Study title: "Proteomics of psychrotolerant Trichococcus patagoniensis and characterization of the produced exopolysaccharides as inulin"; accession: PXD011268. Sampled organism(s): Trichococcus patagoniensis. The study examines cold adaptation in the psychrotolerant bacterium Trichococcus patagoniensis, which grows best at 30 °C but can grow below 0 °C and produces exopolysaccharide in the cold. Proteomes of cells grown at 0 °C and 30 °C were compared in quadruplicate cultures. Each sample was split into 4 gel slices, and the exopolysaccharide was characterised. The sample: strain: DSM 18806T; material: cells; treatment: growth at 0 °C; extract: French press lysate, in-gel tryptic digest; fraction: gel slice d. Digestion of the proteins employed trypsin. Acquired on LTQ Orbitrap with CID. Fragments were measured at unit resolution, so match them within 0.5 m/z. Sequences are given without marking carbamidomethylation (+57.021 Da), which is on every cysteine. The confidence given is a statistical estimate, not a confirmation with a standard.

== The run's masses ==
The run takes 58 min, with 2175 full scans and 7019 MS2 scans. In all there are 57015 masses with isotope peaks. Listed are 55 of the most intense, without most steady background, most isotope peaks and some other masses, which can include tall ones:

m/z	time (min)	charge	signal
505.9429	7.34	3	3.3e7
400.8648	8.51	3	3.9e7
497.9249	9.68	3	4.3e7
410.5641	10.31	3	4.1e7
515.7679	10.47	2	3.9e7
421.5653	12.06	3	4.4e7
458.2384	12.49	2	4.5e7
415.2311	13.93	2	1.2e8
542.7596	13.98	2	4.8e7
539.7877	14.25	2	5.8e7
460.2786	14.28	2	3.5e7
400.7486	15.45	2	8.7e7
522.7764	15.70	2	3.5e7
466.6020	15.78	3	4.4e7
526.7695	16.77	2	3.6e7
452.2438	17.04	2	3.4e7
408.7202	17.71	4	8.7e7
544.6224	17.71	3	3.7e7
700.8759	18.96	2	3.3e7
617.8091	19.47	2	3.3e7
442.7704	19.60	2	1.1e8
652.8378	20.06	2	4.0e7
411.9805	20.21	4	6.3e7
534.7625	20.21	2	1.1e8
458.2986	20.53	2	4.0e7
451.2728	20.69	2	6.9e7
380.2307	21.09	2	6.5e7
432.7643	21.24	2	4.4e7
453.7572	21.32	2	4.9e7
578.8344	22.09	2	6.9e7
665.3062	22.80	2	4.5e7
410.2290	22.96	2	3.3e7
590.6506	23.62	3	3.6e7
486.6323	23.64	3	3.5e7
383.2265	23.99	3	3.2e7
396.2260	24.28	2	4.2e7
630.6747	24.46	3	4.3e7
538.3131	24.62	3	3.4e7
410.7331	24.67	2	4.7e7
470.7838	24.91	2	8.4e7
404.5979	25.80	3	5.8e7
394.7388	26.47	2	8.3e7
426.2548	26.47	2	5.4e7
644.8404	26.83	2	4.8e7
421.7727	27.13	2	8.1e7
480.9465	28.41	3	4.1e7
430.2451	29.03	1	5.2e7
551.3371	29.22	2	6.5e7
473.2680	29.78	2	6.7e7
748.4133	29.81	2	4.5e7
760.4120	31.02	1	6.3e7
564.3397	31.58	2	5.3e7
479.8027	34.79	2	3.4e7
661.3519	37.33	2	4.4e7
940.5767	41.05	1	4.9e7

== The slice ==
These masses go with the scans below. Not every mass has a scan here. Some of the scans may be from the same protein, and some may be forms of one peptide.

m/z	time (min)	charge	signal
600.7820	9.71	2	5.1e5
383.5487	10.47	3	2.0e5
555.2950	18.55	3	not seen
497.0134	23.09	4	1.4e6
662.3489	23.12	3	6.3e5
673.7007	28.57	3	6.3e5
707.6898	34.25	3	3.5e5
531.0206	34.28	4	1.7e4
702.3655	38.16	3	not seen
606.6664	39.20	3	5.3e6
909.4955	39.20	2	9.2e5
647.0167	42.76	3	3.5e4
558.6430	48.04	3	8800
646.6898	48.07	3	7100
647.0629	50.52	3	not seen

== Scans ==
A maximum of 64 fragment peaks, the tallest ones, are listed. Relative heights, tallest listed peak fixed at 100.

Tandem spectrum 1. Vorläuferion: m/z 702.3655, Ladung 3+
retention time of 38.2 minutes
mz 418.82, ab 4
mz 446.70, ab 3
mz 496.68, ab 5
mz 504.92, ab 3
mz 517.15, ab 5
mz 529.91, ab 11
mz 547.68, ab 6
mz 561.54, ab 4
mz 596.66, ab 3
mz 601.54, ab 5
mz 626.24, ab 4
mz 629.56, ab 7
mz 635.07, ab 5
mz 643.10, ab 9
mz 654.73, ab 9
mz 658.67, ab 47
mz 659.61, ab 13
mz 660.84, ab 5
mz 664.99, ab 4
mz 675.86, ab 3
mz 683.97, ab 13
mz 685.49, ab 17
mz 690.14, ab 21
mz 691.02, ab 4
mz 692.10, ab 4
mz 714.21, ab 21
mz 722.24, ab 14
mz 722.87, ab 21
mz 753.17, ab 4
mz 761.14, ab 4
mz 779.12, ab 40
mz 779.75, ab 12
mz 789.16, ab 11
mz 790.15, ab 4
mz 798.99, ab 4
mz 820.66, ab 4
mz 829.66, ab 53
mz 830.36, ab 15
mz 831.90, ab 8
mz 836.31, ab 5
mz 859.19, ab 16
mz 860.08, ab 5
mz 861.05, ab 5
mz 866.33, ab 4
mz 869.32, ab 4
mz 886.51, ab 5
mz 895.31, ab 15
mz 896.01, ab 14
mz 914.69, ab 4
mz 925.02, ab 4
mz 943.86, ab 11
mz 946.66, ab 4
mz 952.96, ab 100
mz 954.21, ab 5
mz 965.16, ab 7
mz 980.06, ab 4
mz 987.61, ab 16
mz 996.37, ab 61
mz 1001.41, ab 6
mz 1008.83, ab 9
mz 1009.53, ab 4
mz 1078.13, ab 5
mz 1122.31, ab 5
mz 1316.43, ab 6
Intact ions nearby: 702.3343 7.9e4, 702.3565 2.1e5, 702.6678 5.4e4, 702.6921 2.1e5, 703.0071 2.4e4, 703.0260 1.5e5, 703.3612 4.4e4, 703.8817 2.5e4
Match: ISDMTIQPWSPFQAGNGKK
Chance of being right: 0.90
Other candidates: n/a
From: Putative oxidoreductase (C8U37_11191, A0A2T5IJK2)
Peak identities: y9 946.66, y12^2 658.67, y13^2 722.87, y14^2 779.12, y16^2 895.31, y17^2 952.96, y18^2 996.37, b7 789.16, b18^2 980.06, y7-NH3 685.49, y18-H2O^2 987.61, y13-H2O^2 or y13-NH3^2 714.21, b15^2 or y15^2 830.36, b7 13C 790.15

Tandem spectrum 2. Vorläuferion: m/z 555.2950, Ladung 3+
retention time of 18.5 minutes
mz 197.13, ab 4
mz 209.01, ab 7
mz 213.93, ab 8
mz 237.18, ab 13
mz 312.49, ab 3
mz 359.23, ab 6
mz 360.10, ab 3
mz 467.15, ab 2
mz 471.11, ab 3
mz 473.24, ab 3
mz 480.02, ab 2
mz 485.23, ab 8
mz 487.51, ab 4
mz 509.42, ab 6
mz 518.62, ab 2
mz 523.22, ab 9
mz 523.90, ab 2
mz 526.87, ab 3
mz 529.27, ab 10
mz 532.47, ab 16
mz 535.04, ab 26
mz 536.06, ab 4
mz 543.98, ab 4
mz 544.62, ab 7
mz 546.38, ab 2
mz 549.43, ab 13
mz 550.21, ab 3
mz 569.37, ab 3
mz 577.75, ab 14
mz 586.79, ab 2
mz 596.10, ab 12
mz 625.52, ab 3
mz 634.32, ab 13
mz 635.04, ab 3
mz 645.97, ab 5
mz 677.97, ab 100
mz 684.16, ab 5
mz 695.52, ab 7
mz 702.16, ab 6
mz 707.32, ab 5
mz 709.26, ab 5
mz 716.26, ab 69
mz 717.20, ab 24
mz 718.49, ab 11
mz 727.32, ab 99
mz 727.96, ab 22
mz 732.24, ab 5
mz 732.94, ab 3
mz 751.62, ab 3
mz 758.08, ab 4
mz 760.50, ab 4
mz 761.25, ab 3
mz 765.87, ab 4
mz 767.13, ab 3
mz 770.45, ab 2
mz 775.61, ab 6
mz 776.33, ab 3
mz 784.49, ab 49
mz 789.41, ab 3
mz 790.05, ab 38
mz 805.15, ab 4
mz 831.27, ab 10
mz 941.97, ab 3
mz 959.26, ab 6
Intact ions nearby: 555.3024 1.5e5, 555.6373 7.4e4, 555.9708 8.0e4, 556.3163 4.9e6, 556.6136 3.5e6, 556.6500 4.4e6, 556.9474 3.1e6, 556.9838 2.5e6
Match: none found

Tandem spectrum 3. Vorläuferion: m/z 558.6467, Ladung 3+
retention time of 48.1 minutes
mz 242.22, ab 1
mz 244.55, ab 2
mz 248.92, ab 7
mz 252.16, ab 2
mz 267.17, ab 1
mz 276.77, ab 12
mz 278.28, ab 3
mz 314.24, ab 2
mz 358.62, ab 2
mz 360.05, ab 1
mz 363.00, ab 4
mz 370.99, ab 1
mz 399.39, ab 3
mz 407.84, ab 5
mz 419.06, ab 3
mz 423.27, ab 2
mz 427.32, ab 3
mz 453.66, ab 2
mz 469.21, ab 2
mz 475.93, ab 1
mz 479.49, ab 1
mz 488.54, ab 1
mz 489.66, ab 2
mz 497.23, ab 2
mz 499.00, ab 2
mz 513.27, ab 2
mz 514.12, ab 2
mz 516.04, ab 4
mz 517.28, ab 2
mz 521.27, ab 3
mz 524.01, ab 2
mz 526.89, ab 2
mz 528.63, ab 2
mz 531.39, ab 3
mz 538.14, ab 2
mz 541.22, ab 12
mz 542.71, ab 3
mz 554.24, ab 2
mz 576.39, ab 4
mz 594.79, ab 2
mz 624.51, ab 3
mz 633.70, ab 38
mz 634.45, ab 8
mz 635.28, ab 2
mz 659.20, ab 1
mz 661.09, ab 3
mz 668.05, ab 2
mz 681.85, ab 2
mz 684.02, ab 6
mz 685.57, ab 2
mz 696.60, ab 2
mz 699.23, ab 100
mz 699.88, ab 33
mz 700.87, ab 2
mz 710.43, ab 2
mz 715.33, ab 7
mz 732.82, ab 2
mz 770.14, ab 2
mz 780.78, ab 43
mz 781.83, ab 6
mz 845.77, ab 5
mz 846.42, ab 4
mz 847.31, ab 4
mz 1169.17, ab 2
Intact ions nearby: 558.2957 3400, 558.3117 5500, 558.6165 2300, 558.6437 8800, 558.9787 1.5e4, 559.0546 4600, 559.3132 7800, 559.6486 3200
Match: IYMPIDLIPDIKDK
Chance of being right: 0.99
Other candidates: n/a
From: GntR family transcriptional regulator (C8U37_1196, A0A2T5IDS7)
Peak identities: y11^2 633.70, y12^2 699.23, y13^2 780.78, b3 407.84, b7 846.42, a2 248.92, y7^3 or b2 276.77

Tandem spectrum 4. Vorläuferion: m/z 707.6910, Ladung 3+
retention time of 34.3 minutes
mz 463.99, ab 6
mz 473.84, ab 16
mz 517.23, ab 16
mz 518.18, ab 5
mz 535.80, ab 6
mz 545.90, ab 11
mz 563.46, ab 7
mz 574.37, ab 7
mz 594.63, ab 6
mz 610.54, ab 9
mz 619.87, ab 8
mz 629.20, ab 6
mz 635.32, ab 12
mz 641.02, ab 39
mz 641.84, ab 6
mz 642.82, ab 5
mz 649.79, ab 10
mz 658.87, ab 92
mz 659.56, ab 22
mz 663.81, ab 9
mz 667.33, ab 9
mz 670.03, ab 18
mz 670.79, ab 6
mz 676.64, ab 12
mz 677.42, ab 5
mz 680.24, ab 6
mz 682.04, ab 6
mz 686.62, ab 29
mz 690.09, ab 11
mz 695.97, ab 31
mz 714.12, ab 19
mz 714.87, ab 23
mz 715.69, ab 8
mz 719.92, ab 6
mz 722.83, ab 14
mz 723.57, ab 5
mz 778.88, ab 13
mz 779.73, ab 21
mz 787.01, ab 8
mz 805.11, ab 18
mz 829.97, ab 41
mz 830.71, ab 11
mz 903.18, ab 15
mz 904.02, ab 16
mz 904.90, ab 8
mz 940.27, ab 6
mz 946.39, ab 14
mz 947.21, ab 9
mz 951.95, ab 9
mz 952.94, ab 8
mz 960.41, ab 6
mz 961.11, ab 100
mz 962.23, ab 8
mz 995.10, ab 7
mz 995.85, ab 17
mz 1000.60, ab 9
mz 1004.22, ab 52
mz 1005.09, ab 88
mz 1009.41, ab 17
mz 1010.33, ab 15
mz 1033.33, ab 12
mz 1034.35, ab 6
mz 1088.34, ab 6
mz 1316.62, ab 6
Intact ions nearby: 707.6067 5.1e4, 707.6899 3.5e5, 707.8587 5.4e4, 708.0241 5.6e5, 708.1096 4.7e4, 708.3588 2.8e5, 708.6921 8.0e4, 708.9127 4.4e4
Compared with scan 1, this peptide measures about 15.98 Da heavier. Recurring here: that scan's y9, y12^2 and y13^2. Moved by the same mass, divided by the ion's charge: that scan's b7 to 805.11, y16^2 to 903.18, y17^2 to 961.11, y18^2 to 1004.22.
Match: ISDM[+15.9949]TIQPWSPFQAGNGKK
Chance of being right: 0.99
Other candidates: n/a
From: Putative oxidoreductase (C8U37_11191, A0A2T5IJK2)
Peak identities: y6 574.37, y9 946.39, y9^2 473.84, y10 1033.33, y10^2 517.23, y11^2 610.54, y12 1316.62, y12^2 658.87, y13^2 722.83, y14^2 779.73, y15^2 829.97, y16^2 903.18, y17^2 961.11, y17^3 641.02, y18^2 1004.22, y18^3 670.03, b7 805.11, b9 1088.34, y12-H2O^2 649.79, y17-H2O^2 951.95, y9 13C 947.21, y10 13C 1034.35

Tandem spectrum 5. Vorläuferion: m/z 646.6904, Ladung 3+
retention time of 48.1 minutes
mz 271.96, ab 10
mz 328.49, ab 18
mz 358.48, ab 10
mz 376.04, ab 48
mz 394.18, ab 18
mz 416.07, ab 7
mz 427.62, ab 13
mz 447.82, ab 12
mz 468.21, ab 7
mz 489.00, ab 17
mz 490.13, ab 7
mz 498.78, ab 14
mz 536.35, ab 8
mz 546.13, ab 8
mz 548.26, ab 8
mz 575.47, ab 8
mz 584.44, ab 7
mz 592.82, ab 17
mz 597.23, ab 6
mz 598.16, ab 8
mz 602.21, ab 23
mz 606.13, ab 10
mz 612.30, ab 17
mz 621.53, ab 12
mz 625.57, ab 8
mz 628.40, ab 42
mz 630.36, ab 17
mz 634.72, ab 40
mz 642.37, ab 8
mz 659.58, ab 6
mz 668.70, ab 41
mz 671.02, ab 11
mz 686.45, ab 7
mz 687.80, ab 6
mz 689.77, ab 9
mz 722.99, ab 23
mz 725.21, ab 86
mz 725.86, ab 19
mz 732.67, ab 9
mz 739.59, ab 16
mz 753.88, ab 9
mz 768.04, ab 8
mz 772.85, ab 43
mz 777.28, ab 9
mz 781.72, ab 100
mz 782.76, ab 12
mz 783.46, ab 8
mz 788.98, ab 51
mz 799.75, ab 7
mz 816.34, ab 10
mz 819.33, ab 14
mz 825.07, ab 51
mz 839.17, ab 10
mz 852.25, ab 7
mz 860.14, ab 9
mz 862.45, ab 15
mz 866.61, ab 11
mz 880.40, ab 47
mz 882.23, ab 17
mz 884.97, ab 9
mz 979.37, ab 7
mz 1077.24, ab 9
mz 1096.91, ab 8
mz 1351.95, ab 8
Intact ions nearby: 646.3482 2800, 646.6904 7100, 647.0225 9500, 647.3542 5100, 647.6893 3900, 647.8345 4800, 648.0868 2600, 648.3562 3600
Match: QHIYDPLIDQLLLSNR
Chance of being right: 0.99
Other candidates: n/a
From: Glutamate--tRNA ligase (gltX, A0A2T5IJI4)
Peak identities: y3 376.04, y4 489.00, y5 602.21, y9^2 536.35, y10^2 592.82, b9^2 548.26, b10^2 612.30, b11^2 668.70, b12^2 725.21, b13^2 781.72, b14^2 825.07, b15^2 882.23, y12-H2O^2 689.77, b13-H2O^2 772.85, b14-H2O^2 816.34, y2-NH3 or b4^2 271.96, y4 13C 490.13

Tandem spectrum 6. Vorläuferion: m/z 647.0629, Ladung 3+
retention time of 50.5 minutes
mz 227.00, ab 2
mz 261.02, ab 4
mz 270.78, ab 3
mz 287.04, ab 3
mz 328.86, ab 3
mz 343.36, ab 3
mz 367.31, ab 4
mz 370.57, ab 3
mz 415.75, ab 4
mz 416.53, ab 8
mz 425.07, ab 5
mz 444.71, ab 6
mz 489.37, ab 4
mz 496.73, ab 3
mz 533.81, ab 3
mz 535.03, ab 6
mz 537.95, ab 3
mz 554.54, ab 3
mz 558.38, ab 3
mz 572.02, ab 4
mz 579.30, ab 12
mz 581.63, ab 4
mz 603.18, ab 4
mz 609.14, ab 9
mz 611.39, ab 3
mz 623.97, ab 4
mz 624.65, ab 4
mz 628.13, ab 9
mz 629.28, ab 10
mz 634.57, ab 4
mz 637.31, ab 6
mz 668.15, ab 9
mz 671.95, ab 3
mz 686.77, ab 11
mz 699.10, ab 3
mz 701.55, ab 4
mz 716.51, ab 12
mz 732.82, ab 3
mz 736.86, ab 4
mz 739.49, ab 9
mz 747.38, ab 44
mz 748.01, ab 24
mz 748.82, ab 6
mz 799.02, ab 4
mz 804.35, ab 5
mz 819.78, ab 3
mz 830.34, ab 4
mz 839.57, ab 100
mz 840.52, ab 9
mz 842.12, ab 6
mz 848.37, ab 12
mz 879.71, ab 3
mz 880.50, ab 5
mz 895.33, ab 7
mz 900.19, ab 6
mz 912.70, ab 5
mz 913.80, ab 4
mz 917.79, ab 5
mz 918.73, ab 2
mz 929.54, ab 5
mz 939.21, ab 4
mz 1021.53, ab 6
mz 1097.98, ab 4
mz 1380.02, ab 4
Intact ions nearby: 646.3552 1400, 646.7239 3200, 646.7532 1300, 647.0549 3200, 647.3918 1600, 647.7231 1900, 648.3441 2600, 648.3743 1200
Match: not identified

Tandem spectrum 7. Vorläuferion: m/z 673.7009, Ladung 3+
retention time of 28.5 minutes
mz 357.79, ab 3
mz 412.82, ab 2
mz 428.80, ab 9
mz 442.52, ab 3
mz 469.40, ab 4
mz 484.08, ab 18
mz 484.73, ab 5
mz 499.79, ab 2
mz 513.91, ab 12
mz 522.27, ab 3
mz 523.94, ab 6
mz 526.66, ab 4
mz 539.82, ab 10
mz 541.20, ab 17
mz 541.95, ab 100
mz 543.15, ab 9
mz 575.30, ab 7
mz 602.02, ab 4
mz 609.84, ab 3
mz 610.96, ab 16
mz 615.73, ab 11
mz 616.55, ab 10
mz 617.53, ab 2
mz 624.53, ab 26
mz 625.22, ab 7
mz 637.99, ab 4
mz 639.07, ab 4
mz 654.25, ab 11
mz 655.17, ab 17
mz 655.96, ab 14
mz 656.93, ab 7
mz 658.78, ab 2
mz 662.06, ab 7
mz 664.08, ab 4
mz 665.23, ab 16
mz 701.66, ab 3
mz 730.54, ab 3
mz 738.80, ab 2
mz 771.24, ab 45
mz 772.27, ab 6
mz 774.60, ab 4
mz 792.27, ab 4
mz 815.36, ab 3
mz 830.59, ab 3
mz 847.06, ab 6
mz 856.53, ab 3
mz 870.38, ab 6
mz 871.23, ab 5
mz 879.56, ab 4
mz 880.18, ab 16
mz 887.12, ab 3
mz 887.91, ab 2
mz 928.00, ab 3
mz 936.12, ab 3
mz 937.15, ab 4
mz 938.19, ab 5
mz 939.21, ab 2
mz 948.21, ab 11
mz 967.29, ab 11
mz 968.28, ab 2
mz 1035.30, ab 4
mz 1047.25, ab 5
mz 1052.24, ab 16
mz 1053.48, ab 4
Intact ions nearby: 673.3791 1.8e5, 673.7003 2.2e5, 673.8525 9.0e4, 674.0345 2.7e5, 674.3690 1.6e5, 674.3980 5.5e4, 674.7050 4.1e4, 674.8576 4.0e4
Match: FIEKVGTYNPVVEPAEVK
Chance of being right: 0.99
Other candidates: n/a
From: Small ribosomal subunit protein bS16 (rpsP, A0A2T5IAE5)
Peak identities: y7 771.24, y8 870.38, y9 967.29, y9^2 484.08, y10^2 541.20, y13^2 701.66, y15^2 815.36, y16^2 880.18, b8 938.19, b9 1052.24, b9^2 526.66, b10^2 575.30, b13^2 738.80, y6-H2O 654.25, y6-NH3 655.17, b11-H2O^2 615.73, b12-H2O^2 665.23, b11^2 or y17^3 624.53, y7 13C 772.27, b8 13C 939.21, y9 13C 968.28

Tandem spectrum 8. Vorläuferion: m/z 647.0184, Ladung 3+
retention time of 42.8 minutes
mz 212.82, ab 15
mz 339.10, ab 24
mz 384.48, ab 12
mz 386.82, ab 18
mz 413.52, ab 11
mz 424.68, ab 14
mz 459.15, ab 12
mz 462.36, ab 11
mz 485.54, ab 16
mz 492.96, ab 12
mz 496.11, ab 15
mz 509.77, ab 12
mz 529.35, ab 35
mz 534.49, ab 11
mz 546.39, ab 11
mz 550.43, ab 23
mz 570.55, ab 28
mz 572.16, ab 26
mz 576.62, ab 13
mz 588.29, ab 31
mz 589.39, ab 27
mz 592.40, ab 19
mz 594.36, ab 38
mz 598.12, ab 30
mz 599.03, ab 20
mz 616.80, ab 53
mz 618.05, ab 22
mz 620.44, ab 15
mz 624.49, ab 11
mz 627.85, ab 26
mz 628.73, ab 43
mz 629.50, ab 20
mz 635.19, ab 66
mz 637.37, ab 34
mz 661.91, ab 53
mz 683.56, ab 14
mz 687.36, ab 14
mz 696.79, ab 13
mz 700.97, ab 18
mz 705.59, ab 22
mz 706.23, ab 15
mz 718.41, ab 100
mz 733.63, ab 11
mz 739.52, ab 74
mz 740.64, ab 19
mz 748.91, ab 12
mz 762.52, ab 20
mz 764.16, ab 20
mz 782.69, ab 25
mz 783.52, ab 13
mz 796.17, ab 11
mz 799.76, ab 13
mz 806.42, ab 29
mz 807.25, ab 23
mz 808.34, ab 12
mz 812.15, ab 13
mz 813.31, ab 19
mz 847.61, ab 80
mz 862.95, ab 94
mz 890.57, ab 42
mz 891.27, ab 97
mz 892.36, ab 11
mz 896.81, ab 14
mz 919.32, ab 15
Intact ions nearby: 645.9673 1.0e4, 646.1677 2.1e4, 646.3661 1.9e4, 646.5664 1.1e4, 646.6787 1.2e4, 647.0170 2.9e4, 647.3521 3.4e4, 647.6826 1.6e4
Match: GTSEEIFGKAFKDLGIAR
Chance of being right: 0.99
Other candidates: n/a
From: Putative oxidoreductase (C8U37_11191, A0A2T5IJK2)
Peak identities: y5 529.35, y9^2 496.11, y11^2 588.29, y12^2 661.91, y13^2 718.41, y16^2 891.27, y16^3 594.36, b14^2 762.52, y15^2 or b16^2 847.61

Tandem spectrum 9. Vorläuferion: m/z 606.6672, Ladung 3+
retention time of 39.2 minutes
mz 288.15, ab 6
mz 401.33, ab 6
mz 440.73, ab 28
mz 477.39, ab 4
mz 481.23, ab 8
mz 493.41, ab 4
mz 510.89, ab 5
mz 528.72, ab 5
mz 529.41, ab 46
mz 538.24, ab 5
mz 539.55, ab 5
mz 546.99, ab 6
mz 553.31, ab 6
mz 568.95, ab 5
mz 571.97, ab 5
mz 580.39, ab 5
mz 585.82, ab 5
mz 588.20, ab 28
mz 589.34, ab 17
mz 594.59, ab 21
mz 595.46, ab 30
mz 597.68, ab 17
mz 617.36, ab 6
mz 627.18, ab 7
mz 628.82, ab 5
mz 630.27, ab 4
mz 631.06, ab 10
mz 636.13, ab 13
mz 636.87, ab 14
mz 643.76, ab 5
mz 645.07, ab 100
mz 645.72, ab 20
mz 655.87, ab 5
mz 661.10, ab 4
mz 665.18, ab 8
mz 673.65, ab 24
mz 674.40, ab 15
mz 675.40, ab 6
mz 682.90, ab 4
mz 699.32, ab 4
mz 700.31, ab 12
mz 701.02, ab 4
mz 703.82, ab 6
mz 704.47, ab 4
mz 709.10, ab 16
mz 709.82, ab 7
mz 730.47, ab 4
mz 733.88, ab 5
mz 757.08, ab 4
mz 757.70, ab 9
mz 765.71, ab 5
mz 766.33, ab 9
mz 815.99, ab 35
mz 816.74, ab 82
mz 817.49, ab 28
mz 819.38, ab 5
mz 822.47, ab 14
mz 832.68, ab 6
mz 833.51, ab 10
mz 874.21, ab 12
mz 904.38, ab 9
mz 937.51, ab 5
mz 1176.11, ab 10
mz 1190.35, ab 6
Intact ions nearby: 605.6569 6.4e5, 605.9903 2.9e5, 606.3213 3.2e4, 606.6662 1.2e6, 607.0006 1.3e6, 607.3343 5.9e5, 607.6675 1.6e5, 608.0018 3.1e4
Match: KLLDYAEAGDNVGALLR
Chance of being right: 0.99
Other candidates: n/a
From: Elongation factor Tu (tuf, A0A2T5IP87)
Peak identities: y2 288.15, y3 401.33, y5 529.41, y10^2 493.41, b6 704.47, b7 833.51, b8 904.38, b9^2 481.23, b11^2 595.46, b12^2 645.07, b13^2 673.65, b15^2 766.33, b16^2 822.47, b14-H2O^2 700.31

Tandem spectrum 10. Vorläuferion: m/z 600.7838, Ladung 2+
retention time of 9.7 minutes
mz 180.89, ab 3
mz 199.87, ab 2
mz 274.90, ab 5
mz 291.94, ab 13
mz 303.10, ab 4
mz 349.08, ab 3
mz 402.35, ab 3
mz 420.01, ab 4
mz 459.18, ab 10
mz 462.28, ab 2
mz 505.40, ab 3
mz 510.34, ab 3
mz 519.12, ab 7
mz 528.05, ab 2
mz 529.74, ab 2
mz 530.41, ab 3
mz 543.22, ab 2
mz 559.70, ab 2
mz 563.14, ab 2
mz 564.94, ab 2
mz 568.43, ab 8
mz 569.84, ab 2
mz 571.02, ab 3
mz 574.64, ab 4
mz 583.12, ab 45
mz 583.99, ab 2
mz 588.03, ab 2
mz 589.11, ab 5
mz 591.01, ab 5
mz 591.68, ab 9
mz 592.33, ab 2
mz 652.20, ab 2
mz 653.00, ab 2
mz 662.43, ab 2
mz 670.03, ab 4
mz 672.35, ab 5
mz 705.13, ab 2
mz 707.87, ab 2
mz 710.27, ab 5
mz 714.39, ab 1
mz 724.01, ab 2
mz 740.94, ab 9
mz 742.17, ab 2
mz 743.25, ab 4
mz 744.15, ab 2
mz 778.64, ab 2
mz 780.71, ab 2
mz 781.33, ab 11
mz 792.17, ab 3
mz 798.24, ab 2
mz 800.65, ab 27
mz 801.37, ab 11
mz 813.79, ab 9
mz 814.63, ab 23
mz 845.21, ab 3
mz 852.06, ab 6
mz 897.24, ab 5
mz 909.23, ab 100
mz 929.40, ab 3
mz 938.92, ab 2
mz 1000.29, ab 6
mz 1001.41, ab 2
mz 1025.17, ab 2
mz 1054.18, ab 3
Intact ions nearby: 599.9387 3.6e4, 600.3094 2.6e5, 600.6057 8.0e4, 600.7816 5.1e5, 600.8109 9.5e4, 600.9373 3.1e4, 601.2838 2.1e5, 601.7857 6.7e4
Match: YQGAAM[+15.9949]TTVDK
Chance of being right: 0.99
Other candidates: n/a
From: Formate/nitrite transporter FocA (FNT family) (C8U37_101174, A0A2T5IR80)
Peak identities: y4 462.28, y6 710.27, y7 781.33, y9 909.23, y10^2 519.12, b2 291.94, b3 349.08, b4 420.01, b10 1054.18, b2-NH3 274.90, precursor-H2O^2 591.68

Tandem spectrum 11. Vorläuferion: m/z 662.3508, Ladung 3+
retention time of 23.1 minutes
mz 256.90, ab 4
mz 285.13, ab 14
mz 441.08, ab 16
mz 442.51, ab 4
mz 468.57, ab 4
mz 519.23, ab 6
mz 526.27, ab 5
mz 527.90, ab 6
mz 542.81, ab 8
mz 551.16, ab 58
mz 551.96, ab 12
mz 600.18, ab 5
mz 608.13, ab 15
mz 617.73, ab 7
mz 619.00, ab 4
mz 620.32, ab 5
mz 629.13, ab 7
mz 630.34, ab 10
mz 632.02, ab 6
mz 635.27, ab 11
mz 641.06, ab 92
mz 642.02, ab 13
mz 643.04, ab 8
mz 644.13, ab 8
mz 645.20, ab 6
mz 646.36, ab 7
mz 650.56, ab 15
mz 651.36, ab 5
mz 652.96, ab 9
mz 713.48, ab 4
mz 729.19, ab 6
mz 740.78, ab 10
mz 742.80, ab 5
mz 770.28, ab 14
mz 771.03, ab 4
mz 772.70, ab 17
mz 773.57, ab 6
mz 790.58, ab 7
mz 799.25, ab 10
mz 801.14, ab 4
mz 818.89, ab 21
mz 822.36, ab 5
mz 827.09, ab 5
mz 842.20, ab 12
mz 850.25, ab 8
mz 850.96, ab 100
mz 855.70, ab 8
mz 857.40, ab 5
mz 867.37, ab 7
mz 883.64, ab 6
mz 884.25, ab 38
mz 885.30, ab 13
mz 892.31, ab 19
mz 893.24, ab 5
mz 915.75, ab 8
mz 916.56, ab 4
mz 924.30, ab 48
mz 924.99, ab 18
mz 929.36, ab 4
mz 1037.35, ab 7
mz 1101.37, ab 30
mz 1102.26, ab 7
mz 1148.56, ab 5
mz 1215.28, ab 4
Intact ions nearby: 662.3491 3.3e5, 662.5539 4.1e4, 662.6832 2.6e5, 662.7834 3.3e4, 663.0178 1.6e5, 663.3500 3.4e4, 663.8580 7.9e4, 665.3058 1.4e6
Match: HFGVSNQNPM[+15.9949]QVELLKK
Chance of being right: 0.99
Other candidates: n/a
From: Putative oxidoreductase (C8U37_11191, A0A2T5IJK2)
Peak identities: y5 630.34, y7 857.40, y9 1101.37, y9^2 551.16, y10^2 608.13, y13^2 772.70, y14^2 822.36, y15^2 850.96, y16^2 924.30, b2 285.13, b4 441.08, b7 770.28, b8 884.25, b13^2 742.80, b14^2 799.25, b15^2 855.70, b8 13C 885.30, y9 13C 1102.26

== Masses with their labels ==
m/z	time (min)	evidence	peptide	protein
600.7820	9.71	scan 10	YQGAAM[+15.9949]TTVDK	Formate/nitrite transporter FocA (FNT family) (A0A2T5IR80)
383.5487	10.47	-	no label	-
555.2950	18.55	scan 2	no label	-
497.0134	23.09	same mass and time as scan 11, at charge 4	HFGVSNQNPM[+15.9949]QVELLKK	Putative oxidoreductase (A0A2T5IJK2)
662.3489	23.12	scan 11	HFGVSNQNPM[+15.9949]QVELLKK	Putative oxidoreductase (A0A2T5IJK2)
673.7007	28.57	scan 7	FIEKVGTYNPVVEPAEVK	rpsP
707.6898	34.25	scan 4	ISDM[+15.9949]TIQPWSPFQAGNGKK	Putative oxidoreductase (A0A2T5IJK2)
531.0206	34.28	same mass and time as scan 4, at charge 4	ISDM[+15.9949]TIQPWSPFQAGNGKK	Putative oxidoreductase (A0A2T5IJK2)
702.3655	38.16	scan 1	ISDMTIQPWSPFQAGNGKK	Putative oxidoreductase (A0A2T5IJK2)
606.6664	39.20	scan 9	KLLDYAEAGDNVGALLR	tuf
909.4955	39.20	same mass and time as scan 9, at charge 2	KLLDYAEAGDNVGALLR	tuf
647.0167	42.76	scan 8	GTSEEIFGKAFKDLGIAR	Putative oxidoreductase (A0A2T5IJK2)
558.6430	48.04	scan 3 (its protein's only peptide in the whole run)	IYMPIDLIPDIKDK	GntR family transcriptional regulator (A0A2T5IDS7) (rests on one peptide)
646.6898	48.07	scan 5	QHIYDPLIDQLLLSNR	gltX
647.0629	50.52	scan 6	no label	-

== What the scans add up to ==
- Scans 1, 4, 8 and 11: 3 peptides of Putative oxidoreductase (C8U37_11191, A0A2T5IJK2). These scans cover residues 55-72, 144-160 and 207-225 of its 307 residues.